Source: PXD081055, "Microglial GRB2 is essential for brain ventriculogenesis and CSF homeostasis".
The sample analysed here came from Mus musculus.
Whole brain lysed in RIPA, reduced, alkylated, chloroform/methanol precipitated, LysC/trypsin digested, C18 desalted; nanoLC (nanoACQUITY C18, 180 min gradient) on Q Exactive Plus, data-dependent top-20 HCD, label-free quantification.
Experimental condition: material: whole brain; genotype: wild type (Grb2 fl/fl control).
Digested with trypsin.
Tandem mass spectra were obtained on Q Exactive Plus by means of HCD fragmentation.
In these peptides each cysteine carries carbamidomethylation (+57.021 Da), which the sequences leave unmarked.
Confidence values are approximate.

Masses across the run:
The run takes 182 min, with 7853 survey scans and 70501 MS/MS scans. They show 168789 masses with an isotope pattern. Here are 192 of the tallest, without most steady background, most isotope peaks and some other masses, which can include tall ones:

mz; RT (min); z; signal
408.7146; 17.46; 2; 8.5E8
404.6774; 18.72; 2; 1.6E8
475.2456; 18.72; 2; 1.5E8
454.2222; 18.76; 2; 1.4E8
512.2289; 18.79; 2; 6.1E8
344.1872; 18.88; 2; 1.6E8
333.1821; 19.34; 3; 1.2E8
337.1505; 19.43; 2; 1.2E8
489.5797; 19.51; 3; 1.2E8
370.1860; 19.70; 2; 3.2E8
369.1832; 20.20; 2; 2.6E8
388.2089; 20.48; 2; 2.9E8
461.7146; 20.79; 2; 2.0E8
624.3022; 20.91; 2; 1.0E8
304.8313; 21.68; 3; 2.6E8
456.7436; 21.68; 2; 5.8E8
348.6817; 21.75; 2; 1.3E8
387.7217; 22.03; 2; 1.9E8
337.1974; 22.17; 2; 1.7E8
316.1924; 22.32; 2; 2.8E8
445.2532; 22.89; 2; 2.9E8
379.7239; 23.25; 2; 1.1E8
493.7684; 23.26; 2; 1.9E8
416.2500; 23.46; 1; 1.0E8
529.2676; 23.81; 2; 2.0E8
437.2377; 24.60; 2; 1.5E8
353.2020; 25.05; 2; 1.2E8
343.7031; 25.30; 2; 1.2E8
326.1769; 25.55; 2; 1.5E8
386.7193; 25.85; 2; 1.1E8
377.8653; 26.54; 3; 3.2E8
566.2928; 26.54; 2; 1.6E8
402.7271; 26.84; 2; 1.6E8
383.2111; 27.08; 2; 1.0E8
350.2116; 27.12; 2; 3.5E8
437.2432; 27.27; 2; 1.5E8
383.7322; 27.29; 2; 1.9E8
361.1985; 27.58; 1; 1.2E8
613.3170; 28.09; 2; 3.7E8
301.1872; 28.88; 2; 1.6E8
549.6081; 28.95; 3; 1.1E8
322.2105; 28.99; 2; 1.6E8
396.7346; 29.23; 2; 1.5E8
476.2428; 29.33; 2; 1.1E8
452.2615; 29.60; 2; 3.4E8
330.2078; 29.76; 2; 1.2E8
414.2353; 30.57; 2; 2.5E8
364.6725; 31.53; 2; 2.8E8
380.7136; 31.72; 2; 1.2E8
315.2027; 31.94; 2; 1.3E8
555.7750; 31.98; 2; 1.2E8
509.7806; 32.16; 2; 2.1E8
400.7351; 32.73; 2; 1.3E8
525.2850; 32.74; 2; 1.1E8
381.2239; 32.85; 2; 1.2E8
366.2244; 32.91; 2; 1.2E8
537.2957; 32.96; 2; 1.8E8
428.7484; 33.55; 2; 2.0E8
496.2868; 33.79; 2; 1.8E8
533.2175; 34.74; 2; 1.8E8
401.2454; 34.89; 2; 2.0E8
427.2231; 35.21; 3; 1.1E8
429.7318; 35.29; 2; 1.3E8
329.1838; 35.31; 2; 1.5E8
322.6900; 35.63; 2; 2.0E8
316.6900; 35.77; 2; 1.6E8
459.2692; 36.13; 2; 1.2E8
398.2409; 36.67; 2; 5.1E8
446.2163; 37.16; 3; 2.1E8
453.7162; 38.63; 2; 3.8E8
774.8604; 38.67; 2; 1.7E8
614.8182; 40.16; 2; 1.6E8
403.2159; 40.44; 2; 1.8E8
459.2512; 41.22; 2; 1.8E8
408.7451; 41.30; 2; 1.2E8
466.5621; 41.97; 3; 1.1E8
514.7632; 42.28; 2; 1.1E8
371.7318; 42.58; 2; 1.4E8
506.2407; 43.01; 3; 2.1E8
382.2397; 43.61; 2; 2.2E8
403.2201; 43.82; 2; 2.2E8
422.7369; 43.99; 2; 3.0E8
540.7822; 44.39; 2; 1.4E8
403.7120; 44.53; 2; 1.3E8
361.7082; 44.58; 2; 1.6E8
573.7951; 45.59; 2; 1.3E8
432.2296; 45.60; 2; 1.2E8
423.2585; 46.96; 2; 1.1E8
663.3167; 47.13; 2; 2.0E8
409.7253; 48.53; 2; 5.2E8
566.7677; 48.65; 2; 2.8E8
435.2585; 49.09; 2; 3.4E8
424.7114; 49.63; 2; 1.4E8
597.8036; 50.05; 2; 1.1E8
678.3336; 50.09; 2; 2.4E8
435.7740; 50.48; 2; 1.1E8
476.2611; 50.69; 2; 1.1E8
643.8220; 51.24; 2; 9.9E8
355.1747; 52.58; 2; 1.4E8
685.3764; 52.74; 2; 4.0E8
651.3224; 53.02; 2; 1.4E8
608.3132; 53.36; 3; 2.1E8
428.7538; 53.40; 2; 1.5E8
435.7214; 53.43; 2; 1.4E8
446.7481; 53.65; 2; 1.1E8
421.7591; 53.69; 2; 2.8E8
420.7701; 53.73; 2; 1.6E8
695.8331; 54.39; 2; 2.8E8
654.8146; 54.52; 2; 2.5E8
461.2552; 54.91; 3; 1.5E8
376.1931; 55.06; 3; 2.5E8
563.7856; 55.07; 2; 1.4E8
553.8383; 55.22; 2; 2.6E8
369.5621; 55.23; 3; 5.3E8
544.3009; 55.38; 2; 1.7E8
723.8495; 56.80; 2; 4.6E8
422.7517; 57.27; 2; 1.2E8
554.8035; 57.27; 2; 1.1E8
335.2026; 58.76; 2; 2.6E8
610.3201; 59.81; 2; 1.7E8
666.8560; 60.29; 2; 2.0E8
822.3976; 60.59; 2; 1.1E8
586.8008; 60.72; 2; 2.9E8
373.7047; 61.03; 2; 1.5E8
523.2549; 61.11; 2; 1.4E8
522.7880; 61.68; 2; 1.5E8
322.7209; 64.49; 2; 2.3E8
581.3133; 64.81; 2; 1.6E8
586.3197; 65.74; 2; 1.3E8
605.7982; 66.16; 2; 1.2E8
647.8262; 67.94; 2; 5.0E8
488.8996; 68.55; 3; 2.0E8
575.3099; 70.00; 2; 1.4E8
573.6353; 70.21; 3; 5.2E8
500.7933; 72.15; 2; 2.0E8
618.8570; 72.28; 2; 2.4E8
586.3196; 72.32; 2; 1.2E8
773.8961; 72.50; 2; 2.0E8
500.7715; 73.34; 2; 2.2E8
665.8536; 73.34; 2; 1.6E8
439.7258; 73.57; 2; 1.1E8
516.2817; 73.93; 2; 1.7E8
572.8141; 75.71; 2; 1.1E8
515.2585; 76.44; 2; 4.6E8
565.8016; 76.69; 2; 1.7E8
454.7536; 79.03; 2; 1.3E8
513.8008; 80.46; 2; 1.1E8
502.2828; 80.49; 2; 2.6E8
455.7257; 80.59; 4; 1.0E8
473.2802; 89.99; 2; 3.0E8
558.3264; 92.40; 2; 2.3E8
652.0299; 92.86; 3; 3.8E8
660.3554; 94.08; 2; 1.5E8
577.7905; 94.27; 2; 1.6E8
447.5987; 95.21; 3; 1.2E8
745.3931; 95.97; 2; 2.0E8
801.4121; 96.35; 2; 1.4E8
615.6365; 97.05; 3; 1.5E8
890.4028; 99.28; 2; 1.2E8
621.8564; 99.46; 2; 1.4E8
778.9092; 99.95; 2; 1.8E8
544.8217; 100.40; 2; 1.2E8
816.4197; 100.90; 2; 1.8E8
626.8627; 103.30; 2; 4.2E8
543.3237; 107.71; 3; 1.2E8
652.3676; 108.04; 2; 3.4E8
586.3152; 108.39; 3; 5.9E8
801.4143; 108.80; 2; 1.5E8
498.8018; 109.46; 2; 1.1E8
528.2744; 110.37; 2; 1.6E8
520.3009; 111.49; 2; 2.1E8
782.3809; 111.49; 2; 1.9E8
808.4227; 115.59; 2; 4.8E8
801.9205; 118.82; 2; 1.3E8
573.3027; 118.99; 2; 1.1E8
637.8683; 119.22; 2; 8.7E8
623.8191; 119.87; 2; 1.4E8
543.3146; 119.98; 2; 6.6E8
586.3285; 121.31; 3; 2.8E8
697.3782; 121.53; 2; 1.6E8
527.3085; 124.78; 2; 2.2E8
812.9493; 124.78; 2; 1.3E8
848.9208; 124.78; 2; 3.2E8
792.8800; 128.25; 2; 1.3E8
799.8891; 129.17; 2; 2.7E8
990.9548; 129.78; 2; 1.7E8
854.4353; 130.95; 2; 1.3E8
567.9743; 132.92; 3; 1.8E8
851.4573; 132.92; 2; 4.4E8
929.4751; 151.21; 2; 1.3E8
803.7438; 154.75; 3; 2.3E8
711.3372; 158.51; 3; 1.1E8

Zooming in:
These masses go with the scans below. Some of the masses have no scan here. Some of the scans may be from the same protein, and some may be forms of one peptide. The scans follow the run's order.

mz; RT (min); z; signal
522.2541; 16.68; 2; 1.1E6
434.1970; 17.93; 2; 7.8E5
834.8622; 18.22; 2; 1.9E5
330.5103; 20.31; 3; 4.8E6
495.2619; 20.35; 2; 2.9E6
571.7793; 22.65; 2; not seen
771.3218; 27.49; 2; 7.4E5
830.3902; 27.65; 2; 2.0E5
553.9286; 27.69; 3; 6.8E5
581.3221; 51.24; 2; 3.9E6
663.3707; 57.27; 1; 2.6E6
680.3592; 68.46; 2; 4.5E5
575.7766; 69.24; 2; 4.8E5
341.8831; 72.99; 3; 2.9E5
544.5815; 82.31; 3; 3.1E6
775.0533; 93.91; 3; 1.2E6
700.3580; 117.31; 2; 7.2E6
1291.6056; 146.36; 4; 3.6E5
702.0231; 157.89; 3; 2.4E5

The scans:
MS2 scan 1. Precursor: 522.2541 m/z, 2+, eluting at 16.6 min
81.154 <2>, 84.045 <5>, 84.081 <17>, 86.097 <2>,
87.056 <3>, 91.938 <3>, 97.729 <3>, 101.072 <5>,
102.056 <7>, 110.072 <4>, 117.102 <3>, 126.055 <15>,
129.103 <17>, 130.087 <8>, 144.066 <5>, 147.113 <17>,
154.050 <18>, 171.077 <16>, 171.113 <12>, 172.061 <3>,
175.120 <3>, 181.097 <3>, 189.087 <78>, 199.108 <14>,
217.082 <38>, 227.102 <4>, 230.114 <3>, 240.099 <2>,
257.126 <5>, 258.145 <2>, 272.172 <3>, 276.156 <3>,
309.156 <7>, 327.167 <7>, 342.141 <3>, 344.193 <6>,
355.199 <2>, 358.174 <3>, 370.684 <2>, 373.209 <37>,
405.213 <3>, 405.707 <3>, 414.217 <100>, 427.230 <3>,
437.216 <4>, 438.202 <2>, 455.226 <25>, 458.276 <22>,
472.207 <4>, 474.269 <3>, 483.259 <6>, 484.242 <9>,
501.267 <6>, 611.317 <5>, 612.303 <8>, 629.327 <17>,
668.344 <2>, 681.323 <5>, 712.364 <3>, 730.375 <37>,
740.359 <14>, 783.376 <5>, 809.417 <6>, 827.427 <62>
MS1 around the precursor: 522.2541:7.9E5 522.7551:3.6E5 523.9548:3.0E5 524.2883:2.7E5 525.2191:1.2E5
What each peak is: 147.113 y(1) +K, 276.156 y(2) +E, 373.209 y(3) +P, 501.267 y(4) +Q, 629.327 y(5) +Q, 730.375 y(6) +T, 827.427 y(7) +P, 414.217 y(7)²⁺, 217.082 b(2) +SE, 129.103 y(1)-H2O, 130.087 y(1)-NH3, 258.145 y(2)-H2O, 355.199 y(3)-H2O, 483.259 y(4)-H2O, 484.242 y(4)-NH3, 611.317 y(5)-H2O, 612.303 y(5)-NH3, 712.364 y(6)-H2O, 809.417 y(7)-H2O, 405.213 y(7)-H2O²⁺, 405.707 y(7)-NH3²⁺, 189.087 a(2), 171.113 int PT-CO, 181.097 int PT-H2O, 199.108 int PT, 227.102 int EP, 230.114 int TQ, 257.126 int QQ, 309.156 int PTQ-H2O, 327.167 int PTQ, 358.174 int TQQ, 455.226 int PTQQ, 681.323 int PTQQPE, 84.045 imm(E-H2O), 84.081 imm(K-NH3), 101.072 imm(Q), 102.056 imm(E)
Leading candidate: SEPTQQPEK
Assignment confidence: confident
Other candidates: none found

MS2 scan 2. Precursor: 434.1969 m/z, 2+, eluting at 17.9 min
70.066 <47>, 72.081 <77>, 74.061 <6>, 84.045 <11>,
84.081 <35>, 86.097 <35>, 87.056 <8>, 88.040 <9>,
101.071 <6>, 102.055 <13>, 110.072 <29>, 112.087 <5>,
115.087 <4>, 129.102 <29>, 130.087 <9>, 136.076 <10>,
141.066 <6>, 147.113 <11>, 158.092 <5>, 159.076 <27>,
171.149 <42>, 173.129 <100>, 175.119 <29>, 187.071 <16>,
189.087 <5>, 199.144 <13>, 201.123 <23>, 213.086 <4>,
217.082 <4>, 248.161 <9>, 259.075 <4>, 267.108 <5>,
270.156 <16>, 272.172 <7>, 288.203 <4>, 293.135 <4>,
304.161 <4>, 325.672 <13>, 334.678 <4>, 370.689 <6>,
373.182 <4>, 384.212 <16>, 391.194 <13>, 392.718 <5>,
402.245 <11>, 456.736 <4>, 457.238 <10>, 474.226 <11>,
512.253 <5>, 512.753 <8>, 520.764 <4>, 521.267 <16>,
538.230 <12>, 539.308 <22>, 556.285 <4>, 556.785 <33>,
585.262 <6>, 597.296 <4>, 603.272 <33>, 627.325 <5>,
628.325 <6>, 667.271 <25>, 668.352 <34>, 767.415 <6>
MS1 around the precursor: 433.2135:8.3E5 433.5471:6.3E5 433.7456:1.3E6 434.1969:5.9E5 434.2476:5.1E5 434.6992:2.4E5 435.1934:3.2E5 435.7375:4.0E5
What each peak is: 175.119 y(1) +R, 304.161 y(2) +E, 391.194 y(3) +S, 538.230 y(4) +M[Oxidation], 667.271 y(5) +E, 201.123 b(2) +SL, 158.092 y(1)-NH3, 373.182 y(3)-H2O, 603.272 y(5)-CH4SO, 173.129 a(2), 84.045 imm(E-H2O), 86.097 imm(L/I), 102.055 imm(E), 112.087 imm(R-NH3)
Leading candidate: SLEM[Oxidation]SER
Assignment confidence: confident
Other candidates: none found

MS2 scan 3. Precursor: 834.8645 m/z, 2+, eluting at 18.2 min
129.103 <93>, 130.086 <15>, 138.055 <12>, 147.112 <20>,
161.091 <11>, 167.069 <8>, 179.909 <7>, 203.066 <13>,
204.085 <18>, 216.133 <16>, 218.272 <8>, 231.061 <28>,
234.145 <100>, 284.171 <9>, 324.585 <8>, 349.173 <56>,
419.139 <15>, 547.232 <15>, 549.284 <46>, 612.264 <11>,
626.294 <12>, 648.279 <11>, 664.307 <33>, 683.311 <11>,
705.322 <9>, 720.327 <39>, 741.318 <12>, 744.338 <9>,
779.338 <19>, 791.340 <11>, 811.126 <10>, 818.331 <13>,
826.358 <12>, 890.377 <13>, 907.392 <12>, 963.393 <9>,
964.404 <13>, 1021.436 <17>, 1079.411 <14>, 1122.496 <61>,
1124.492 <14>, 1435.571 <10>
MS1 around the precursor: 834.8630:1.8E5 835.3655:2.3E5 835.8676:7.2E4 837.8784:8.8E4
What each peak is: 147.112 y(1) +K, 234.145 y(2) +S, 349.173 y(3) +D, 549.284 y(5) +SL, 664.307 y(6) +D, 779.338 y(7) +D, 907.392 y(8) +Q, 1021.436 y(9) +N, 1122.496 y(10) +T, 683.311 y(12)²⁺ +DK, 419.139 b(4), 547.232 b(5) +K, 648.279 b(6) +T, 890.377 b(8) +NQ, 1435.571 b(13), 129.103 y(1)-H2O, 130.086 y(1)-NH3, 216.133 y(2)-H2O, 161.091 a(2), 826.358 prec-NH3²⁺, 203.066 int SD, 231.061 int DD
Leading candidate: TSDDKTNQDDSLDSK
Assignment confidence: confident
Other candidates: none found

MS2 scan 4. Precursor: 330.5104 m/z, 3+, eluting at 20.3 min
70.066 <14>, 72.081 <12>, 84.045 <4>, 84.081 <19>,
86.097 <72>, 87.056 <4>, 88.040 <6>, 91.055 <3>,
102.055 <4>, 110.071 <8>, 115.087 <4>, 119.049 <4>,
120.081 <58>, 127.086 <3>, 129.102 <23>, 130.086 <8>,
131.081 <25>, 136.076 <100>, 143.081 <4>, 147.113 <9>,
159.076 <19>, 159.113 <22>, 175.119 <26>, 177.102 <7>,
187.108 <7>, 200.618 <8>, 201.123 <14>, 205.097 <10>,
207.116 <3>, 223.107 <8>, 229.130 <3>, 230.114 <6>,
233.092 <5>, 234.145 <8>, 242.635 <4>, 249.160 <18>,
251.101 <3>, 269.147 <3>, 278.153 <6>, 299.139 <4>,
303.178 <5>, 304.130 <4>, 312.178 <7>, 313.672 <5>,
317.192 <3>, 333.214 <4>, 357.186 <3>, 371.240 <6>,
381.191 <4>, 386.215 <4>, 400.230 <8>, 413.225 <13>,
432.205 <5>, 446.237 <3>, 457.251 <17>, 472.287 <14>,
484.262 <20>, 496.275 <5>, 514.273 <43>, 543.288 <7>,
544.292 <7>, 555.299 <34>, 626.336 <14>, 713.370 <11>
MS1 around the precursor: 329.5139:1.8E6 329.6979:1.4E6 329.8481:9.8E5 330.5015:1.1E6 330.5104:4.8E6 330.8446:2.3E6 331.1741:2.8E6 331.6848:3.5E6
What each peak is: 175.119 y(1) +R, 312.178 y(2) +H, 413.225 y(3) +T, 207.116 y(3)²⁺, 484.262 y(4) +A, 242.635 y(4)²⁺, 555.299 y(5) +A, 278.153 y(5)²⁺, 626.336 y(6) +A, 313.672 y(6)²⁺, 713.370 y(7) +S, 357.186 y(7)²⁺, 269.147 y(5)-H2O²⁺, 249.160 a(2), 115.087 int AA-CO, 131.081 int SA-CO, 143.081 int AA, 159.076 int SA, 223.107 int YS-CO, 230.114 int SAA, 233.092 int YS-H2O, 251.101 int YS, 86.097 imm(L/I), 110.071 imm(H), 136.076 imm(Y)
Leading candidate: LYSAAATHR
Assignment confidence: confident
Other candidates: none found

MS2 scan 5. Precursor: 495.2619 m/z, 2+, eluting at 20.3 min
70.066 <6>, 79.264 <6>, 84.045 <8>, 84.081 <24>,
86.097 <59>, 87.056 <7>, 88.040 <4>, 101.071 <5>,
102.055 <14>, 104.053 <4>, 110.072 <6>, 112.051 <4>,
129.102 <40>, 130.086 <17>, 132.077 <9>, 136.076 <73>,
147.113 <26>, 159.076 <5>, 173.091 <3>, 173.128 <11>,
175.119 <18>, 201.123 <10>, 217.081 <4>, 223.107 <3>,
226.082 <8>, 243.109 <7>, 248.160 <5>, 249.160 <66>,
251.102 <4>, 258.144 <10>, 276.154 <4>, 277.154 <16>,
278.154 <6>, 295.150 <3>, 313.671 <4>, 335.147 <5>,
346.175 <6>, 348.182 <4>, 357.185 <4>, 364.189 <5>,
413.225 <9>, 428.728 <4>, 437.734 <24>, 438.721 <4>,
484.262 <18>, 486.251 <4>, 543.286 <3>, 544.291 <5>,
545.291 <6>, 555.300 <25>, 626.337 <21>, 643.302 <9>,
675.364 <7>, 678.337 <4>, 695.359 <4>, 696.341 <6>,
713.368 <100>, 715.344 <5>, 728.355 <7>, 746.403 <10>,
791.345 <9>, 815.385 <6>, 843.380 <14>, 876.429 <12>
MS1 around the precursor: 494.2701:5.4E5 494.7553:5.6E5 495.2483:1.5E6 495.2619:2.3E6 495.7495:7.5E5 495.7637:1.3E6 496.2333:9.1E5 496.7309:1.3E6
Same neutral mass as scan 4, at another charge and at about the same time. The peaks in common include that scan's y(3), y(4), y(5), y(5)²⁺, y(6), y(6)²⁺, y(7) and y(7)²⁺.
What each peak is: 175.119 y(1) +R, 413.225 y(3) +TH, 484.262 y(4) +A, 555.300 y(5) +A, 278.154 y(5)²⁺, 626.337 y(6) +A, 313.671 y(6)²⁺, 713.368 y(7) +S, 357.185 y(7)²⁺, 876.429 y(8) +Y, 438.721 y(8)²⁺, 277.154 b(2) +LY, 364.189 b(3) +S, 678.337 b(7), 295.150 y(2)-NH3, 695.359 y(7)-H2O, 696.341 y(7)-NH3, 348.182 y(7)-H2O²⁺, 346.175 b(3)-H2O, 249.160 a(2), 486.251 prec-H2O²⁺, 159.076 int SA, 173.091 int AT, 223.107 int YS-CO, 251.102 int YS, 86.097 imm(L/I), 110.072 imm(H), 136.076 imm(Y)
Leading candidate: LYSAAATHR
Assignment confidence: confident
Other candidates: none found

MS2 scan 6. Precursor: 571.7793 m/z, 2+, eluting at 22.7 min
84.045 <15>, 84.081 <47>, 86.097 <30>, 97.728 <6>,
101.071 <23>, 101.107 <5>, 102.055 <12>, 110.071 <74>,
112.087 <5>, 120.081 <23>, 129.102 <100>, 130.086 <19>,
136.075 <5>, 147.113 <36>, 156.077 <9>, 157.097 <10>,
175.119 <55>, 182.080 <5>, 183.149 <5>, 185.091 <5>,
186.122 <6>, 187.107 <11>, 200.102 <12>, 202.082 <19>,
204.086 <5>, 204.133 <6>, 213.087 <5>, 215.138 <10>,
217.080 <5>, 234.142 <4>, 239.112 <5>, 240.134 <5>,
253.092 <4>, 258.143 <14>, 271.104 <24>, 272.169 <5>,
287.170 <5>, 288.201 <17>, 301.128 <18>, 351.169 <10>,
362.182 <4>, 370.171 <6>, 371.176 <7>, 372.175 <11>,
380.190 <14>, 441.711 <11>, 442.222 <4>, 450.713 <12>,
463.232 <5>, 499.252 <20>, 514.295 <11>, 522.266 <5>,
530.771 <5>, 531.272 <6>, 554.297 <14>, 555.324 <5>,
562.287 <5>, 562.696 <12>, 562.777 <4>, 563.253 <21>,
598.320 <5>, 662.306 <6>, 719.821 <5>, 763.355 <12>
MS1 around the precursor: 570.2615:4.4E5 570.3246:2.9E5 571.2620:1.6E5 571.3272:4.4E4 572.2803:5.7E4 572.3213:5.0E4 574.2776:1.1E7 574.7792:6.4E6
What each peak is: 147.113 y(1) +K, 204.133 y(2) +G, 351.169 y(3) +M[Oxidation], 563.253 y(5) +PD, 662.306 y(6) +V, 763.355 y(7) +T, 450.713 y(8)²⁺ +H, 380.190 b(3) +EIH, 129.102 y(1)-H2O, 130.086 y(1)-NH3, 186.122 y(2)-H2O, 187.107 y(2)-NH3, 287.170 y(3)-CH4SO, 499.252 y(5)-CH4SO, 598.320 y(6)-CH4SO, 441.711 y(8)-H2O²⁺, 362.182 b(3)-H2O, 463.232 b(4)-H2O, 562.287 b(5)-H2O, 102.055 a(1), 215.138 a(2), 562.777 prec-H2O²⁺, 84.045 imm(E-H2O), 84.081 imm(K-NH3), 86.097 imm(L/I), 101.107 imm(K), 110.071 imm(H)
Leading candidate: EIHTVPDM[Oxidation]GK
Assignment confidence: confident
Other candidates: none found

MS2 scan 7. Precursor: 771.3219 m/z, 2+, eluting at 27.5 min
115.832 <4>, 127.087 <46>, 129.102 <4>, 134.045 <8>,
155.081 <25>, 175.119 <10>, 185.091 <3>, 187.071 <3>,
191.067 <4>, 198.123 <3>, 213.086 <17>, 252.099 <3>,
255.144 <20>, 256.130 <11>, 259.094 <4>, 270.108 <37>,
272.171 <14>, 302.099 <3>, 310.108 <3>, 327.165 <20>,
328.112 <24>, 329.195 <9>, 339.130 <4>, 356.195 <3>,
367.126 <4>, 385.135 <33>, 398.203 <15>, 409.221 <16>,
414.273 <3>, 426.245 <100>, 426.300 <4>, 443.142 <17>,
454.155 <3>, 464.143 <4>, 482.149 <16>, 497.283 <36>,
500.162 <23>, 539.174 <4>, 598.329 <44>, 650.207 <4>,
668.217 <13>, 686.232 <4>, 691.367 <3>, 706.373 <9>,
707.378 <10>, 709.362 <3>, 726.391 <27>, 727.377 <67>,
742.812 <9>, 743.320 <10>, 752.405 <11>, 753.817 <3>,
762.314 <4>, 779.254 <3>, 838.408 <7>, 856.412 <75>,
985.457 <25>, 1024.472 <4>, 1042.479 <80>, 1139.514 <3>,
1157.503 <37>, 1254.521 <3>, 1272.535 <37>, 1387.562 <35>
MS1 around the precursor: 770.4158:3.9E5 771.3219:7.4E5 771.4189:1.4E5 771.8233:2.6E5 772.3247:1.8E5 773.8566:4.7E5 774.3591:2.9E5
What each peak is: 175.119 y(1) +R, 272.171 y(2) +P, 329.195 y(3) +G, 426.245 y(4) +P, 497.283 y(5) +A, 598.329 y(6) +T, 727.377 y(7) +E, 856.412 y(8) +E, 985.457 y(9) +E, 1042.479 y(10) +G, 1157.503 y(11) +D, 1272.535 y(12) +D, 1387.562 y(13) +D, 742.812 y(14)²⁺ +P, 155.081 b(2) +GP, 270.108 b(3) +D, 385.135 b(4) +D, 500.162 b(5) +D, 686.232 b(7) +GE, 255.144 y(2)-NH3, 409.221 y(4)-NH3, 709.362 y(7)-H2O, 838.408 y(8)-H2O, 1024.472 y(10)-H2O, 1254.521 y(12)-H2O, 252.099 b(3)-H2O, 367.126 b(4)-H2O, 482.149 b(5)-H2O, 539.174 b(6)-H2O, 668.217 b(7)-H2O, 127.087 a(2), 762.314 prec-H2O²⁺, 185.091 int PD-CO, 187.071 int GE, 213.086 int PD, 259.094 int EE, 302.099 int DGE, 327.165 int TAPG, 328.112 int PDD, 443.142 int PDDD, 743.320 y(14)²⁺ iso1
Leading candidate: GPDDDGEEETAPGPR
Assignment confidence: confident
Other candidates: none found

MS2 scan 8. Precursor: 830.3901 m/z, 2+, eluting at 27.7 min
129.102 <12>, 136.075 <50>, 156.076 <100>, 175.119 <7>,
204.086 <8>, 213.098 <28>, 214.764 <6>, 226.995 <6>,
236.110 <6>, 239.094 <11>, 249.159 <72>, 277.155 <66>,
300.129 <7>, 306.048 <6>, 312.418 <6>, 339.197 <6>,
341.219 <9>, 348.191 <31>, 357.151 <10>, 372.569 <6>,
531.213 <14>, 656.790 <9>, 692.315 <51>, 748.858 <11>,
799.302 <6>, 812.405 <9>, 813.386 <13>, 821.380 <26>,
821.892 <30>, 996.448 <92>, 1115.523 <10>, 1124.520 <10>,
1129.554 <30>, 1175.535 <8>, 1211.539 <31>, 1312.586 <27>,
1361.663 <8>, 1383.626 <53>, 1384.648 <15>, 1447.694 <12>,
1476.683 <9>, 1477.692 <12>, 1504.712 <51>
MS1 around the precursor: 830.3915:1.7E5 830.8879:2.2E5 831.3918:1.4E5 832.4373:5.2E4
What each peak is: 156.076 y(1) +H, 213.098 y(2) +G, 300.129 y(3) +S, 357.151 y(4) +G, 531.213 y(6) +SS, 996.448 y(10), 1124.520 y(11) +Q, 1211.539 y(12) +S, 1312.586 y(13) +T, 656.790 y(13)²⁺, 1383.626 y(14) +A, 692.315 y(14)²⁺, 748.858 y(15)²⁺ +L, 277.155 b(2) +YL, 348.191 b(3) +A, 1129.554 b(10), 1447.694 b(14), 1504.712 b(15) +G, 249.159 a(2), 821.380 prec-H2O²⁺, 136.075 imm(Y)
Leading candidate: YLATSQPRPDSSGSGH
Assignment confidence: confident
Other candidates: none found

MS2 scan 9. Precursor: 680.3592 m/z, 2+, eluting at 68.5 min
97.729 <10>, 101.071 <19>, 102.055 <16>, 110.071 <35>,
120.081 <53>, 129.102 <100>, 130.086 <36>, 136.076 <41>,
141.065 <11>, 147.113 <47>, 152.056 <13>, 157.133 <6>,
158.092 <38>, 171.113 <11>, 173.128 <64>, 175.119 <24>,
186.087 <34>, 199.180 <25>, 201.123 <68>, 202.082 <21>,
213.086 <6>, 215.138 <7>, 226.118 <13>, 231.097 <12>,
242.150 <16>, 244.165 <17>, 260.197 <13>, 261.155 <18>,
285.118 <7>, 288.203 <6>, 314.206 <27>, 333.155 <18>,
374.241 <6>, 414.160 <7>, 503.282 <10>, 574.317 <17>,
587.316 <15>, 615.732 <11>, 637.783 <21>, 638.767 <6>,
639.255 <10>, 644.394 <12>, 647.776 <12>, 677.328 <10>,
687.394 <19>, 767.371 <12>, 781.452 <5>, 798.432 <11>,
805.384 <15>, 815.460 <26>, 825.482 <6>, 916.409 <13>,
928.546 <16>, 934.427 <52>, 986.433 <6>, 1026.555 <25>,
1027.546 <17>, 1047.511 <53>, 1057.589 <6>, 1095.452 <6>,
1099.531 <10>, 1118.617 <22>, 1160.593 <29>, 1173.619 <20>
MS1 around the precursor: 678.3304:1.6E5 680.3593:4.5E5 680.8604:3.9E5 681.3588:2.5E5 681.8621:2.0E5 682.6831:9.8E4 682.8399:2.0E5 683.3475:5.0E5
What each peak is: 147.113 y(1) +K, 261.155 y(2) +N, 374.241 y(3) +I, 503.282 y(4) +E, 574.317 y(5) +A, 815.460 y(7) +QL, 928.546 y(8) +I, 1057.589 y(9) +E, 202.082 b(2) +SN, 129.102 y(1)-H2O, 130.086 y(1)-NH3, 798.432 y(7)-NH3, 285.118 b(3)-H2O, 414.160 b(4)-H2O, 101.071 imm(Q), 102.055 imm(E)
Leading candidate: SNTEIQLAEINK
Assignment confidence: confident
Other candidates: none found

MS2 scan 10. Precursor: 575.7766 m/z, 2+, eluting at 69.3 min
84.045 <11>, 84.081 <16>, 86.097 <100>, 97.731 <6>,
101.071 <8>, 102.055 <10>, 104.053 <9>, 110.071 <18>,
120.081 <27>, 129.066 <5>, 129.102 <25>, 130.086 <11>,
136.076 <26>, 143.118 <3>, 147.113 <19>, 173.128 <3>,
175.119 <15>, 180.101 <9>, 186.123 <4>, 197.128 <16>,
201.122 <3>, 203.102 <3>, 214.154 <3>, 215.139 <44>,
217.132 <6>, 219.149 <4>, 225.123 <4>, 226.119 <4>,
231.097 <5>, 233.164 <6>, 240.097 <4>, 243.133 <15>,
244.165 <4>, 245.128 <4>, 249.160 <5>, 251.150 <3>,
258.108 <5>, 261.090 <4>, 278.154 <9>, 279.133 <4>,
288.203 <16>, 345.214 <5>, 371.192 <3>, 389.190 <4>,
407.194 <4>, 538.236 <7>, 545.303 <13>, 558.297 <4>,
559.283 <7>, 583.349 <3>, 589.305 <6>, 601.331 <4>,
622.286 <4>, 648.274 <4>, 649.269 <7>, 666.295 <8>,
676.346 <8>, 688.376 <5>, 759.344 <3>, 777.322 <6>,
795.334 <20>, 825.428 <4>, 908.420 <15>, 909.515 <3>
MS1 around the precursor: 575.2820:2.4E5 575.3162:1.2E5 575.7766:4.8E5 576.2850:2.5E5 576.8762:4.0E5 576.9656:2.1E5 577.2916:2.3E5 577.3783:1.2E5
What each peak is: 147.113 y(1) +K, 278.154 y(2) +M, 407.194 y(3) +E, 538.236 y(4) +M, 666.295 y(5) +Q, 795.334 y(6) +E, 908.420 y(7) +I, 243.133 b(2) +EI, 129.102 y(1)-H2O, 130.086 y(1)-NH3, 649.269 y(5)-NH3, 777.322 y(6)-H2O, 225.123 b(2)-H2O, 102.055 a(1), 215.139 a(2), 240.097 int EQ-H2O, 258.108 int EQ, 261.090 int ME, 371.192 int IEQ, 84.045 imm(E-H2O), 84.081 imm(K-NH3), 86.097 imm(L/I), 101.071 imm(Q), 104.053 imm(M)
Leading candidate: EIIEQMEMK
Assignment confidence: confident
Other candidates: none found

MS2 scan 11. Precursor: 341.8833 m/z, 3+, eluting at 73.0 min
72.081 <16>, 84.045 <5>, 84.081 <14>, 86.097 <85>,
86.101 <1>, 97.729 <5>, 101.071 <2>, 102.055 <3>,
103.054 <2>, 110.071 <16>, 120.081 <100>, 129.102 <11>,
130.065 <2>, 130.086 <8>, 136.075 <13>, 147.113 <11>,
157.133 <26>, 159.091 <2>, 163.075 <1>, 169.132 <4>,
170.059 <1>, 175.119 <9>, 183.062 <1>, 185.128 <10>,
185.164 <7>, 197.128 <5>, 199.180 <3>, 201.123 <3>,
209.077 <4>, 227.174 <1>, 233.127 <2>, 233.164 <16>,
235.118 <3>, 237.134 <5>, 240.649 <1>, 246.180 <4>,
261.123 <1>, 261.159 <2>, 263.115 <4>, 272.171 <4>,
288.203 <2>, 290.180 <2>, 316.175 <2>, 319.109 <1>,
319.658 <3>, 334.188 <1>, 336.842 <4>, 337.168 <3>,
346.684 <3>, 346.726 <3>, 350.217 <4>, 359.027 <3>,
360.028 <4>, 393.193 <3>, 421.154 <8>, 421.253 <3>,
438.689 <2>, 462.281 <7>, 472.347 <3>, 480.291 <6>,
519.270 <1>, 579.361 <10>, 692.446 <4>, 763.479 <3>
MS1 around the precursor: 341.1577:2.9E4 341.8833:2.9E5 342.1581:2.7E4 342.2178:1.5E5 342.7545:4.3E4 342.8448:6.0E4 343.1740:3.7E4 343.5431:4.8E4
What each peak is: 147.113 y(1) +K, 246.180 y(2) +V, 480.291 y(4) +HP, 240.649 y(4)²⁺, 579.361 y(5) +V, 290.180 y(5)²⁺, 692.446 y(6) +I, 346.726 y(6)²⁺, 763.479 y(7) +A, 261.159 b(2) +FL, 129.102 y(1)-H2O, 130.086 y(1)-NH3, 462.281 y(4)-H2O, 233.164 a(2), 157.133 int LA-CO, 169.132 int PV-CO, 185.128 int LA, 197.128 int PV, 235.118 int HP, 237.134 int VH, 334.188 int VHP, 350.217 int IVH, 421.253 int AIVH, 72.081 imm(V), 84.081 imm(K-NH3), 86.097 imm(L/I), 110.071 imm(H), 120.081 imm(F)
Leading candidate: FLAIVHPVK
Assignment confidence: confident
Other candidates: none found

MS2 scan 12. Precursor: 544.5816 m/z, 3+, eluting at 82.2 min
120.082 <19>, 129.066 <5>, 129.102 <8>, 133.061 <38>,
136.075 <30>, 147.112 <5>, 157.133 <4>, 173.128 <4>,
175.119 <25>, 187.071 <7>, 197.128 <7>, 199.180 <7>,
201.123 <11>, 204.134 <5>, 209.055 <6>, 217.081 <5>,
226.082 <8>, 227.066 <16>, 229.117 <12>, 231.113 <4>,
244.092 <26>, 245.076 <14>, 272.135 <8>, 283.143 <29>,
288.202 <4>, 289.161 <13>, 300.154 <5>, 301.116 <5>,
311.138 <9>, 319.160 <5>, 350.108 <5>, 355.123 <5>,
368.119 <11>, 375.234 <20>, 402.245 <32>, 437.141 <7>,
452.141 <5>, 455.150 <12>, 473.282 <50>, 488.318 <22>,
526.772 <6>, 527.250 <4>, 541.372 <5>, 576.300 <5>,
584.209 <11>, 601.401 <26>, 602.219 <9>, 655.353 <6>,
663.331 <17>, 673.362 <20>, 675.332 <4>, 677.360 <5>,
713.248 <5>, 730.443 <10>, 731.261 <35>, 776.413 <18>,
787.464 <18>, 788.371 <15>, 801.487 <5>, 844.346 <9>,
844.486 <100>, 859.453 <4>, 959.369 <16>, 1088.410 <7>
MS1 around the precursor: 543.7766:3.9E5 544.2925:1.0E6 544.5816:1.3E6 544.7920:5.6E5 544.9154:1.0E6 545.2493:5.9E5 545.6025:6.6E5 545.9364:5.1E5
What each peak is: 175.119 y(1) +R, 289.161 y(2) +N, 402.245 y(3) +L, 473.282 y(4) +A, 673.362 y(6) +EA, 368.119 b(3) +DDH, 455.150 b(4) +S, 602.219 b(5) +F, 731.261 b(6) +E, 844.346 b(7) +L, 959.369 b(8) +D, 1088.410 b(9) +E, 272.135 y(2)-NH3, 655.353 y(6)-H2O, 350.108 b(3)-H2O, 437.141 b(4)-H2O, 584.209 b(5)-H2O, 713.248 b(6)-H2O, 120.082 imm(F)
Leading candidate: DDHSFELDEAALNR
Assignment confidence: confident
Other candidates: none found

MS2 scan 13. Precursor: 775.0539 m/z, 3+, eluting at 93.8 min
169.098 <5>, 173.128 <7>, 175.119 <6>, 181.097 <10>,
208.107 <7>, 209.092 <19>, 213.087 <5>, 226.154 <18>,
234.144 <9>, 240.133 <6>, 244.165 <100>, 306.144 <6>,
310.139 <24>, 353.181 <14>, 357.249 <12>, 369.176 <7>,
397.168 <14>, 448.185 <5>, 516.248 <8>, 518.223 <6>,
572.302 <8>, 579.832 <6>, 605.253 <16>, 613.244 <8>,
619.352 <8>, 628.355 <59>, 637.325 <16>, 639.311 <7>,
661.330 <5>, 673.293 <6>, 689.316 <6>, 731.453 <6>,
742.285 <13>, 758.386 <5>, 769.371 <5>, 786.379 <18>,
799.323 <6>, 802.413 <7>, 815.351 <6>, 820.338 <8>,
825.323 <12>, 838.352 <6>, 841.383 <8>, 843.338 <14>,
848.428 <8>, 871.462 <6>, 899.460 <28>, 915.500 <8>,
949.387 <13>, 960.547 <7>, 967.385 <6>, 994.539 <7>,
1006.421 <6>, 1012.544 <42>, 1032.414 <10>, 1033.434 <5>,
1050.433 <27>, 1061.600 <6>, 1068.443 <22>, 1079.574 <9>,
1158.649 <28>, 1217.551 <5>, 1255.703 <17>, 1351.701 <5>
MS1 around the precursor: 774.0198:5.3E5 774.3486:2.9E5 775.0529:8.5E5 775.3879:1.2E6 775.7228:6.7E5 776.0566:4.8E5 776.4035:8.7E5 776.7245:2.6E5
What each peak is: 244.165 y(2) +PK, 357.249 y(3) +I, 731.453 y(6) +NFI, 960.547 y(8) +TQ, 1061.600 y(9) +T, 1158.649 y(10) +P, 579.832 y(10)²⁺, 1255.703 y(11) +P, 628.355 y(11)²⁺, 838.352 b(8), 967.385 b(9) +E, 1068.443 b(10) +T, 226.154 y(2)-H2O, 619.352 y(11)-H2O²⁺, 208.107 b(2)-H2O, 209.092 b(2)-NH3, 306.144 b(3)-NH3, 518.223 b(5)-NH3, 605.253 b(6)-NH3, 820.338 b(8)-H2O, 949.387 b(9)-H2O, 1050.433 b(10)-H2O, 769.371 prec-NH3³⁺, 213.087 int PD, 310.139 int PPD, 397.168 int PPDS, 613.244 int PPDSSE, 639.311 int PPTTQN
Leading candidate: QPPPDSSEETPPTTQNFIIPK
Assignment confidence: probable
Other candidates: none found

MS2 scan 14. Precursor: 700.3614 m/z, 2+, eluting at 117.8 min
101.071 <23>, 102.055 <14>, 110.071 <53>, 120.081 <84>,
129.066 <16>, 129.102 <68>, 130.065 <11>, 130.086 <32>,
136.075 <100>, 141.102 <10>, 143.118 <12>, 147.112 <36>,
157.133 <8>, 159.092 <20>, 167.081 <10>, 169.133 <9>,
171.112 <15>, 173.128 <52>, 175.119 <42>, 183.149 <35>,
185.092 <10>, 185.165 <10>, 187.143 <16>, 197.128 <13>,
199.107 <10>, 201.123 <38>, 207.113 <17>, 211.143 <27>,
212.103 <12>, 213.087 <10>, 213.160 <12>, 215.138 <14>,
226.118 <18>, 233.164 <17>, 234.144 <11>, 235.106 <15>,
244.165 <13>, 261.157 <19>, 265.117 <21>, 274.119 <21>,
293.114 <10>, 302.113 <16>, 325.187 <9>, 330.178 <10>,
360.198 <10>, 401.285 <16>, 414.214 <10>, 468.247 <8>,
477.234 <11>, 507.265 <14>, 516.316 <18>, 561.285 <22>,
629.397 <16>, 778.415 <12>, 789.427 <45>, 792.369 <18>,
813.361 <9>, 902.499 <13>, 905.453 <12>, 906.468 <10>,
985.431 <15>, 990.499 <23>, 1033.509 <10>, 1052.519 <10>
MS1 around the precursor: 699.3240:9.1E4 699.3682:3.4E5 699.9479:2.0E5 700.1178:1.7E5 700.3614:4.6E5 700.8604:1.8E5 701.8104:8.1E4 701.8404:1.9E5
What each peak is: 147.112 y(1) +K, 261.157 y(2) +N, 477.234 y(4) +SE, 792.369 y(7) +SEV, 905.453 y(8) +L, 1052.519 y(9) +F, 235.106 b(2) +FS, 129.102 y(1)-H2O, 130.086 y(1)-NH3, 330.178 b(3)-H2O, 207.113 a(2), 102.055 imm(E), 120.081 imm(F)
Leading candidate: FSIFLSEVSENK
Assignment confidence: confident
Other candidates: none found

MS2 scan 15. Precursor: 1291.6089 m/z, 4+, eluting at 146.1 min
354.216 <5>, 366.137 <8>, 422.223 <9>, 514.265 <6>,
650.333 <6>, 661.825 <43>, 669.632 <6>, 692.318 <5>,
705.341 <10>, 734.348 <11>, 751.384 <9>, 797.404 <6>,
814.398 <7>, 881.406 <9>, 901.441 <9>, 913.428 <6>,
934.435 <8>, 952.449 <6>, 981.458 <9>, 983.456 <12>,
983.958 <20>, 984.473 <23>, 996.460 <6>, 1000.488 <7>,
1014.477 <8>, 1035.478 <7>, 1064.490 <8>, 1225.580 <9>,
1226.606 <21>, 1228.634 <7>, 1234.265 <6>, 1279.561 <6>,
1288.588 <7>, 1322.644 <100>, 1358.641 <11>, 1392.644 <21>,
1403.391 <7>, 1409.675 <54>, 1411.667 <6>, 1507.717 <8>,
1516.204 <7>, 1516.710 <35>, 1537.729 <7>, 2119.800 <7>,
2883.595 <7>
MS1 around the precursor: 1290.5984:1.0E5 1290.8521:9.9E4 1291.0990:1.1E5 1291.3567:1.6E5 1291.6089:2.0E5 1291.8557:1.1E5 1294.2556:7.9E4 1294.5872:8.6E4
What each peak is: no ion series assigned
Leading candidate: no reliable match

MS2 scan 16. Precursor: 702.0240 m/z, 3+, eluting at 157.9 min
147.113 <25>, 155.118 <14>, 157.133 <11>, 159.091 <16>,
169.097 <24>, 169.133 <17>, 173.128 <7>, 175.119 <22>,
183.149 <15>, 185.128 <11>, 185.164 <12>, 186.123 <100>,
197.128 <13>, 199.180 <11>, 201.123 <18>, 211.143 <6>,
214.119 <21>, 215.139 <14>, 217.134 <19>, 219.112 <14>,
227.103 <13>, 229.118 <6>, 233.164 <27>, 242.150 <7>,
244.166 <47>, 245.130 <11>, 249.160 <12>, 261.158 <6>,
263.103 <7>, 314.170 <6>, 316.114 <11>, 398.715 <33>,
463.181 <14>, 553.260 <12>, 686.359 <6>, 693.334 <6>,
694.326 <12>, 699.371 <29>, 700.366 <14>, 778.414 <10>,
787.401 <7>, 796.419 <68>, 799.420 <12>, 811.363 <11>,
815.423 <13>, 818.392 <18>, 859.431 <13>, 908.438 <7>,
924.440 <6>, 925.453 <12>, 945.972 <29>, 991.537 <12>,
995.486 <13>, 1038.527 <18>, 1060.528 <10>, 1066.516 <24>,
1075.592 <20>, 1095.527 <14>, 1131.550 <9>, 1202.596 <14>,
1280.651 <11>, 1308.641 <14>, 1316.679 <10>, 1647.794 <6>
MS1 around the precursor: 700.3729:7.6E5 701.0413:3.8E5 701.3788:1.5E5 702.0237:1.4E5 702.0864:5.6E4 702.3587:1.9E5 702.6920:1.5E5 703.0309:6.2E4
What each peak is: 147.113 y(1) +K, 244.166 y(2) +P, 699.371 y(6), 796.419 y(7) +P, 398.715 y(7)²⁺, 925.453 y(8) +E, 1038.527 y(9) +L, 945.972 y(17)²⁺, 214.119 b(2) +NV, 811.363 b(7), 924.440 b(8) +L, 995.486 b(9) +A, 1066.516 b(10) +A, 1308.641 b(12) +LE, 778.414 y(7)-H2O, 908.438 y(8)-NH3, 186.123 a(2), 1280.651 a(12), 157.133 int AI-CO, 185.128 int AI, 227.103 int EP, 314.170 int EAI, 553.260 int PPETQ
Leading candidate: NVFDEAILAALEPPETQPK with a sodium ion in place of a proton (+21.982 Da); the site is not settled
Assignment confidence: probable
Other candidates: none found

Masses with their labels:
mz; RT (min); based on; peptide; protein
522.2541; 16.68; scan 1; SEPTQQPEK; Atl1
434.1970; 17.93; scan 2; SLEM[Oxidation]SER; Prkar2a
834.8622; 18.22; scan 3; TSDDKTNQDDSLDSK; Sel1l
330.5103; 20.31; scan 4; LYSAAATHR; Atl1
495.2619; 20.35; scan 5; LYSAAATHR; Atl1
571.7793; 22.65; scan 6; EIHTVPDM[Oxidation]GK; Ptpa
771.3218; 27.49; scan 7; GPDDDGEEETAPGPR; Ttyh3
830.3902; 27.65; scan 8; YLATSQPRPDSSGSGH; Ttyh3
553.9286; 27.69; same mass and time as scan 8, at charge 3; YLATSQPRPDSSGSGH; Ttyh3
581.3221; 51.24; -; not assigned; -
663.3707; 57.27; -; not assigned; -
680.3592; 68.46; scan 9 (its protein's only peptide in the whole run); SNTEIQLAEINK; Dzip3 (rests on one peptide)
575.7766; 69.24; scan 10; EIIEQMEMK; Exoc5
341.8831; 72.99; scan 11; FLAIVHPVK; Gpr17
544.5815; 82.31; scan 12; DDHSFELDEAALNR; Atl1
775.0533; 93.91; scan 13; QPPPDSSEETPPTTQNFIIPK; Ptpa
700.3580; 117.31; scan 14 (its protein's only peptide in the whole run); FSIFLSEVSENK; Lrrc8b (rests on one peptide)
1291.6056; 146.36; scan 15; not assigned; -
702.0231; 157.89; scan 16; NVFDEAILAALEPPETQPK + a sodium ion in place of a proton (+21.982 Da) (site open); a variant or close relative of Cdc42

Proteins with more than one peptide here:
- Scans 1, 4, 5 and 12: 3 peptides of Atlastin-1 (Atl1, Q8BH66). These scans cover residues 42-55, 527-535 and 547-555 of its 558 residues.
- Scans 6 and 13: 2 peptides of Serine/threonine-protein phosphatase 2A activator (Ptpa, P58389). These scans cover residues 7-27 and 29-38 of its 323 residues.
- Scans 7 and 8: 2 peptides of Protein tweety homolog 3 (Ttyh3, Q6P5F7). These scans cover residues 418-432 and 509-524 of its 524 residues.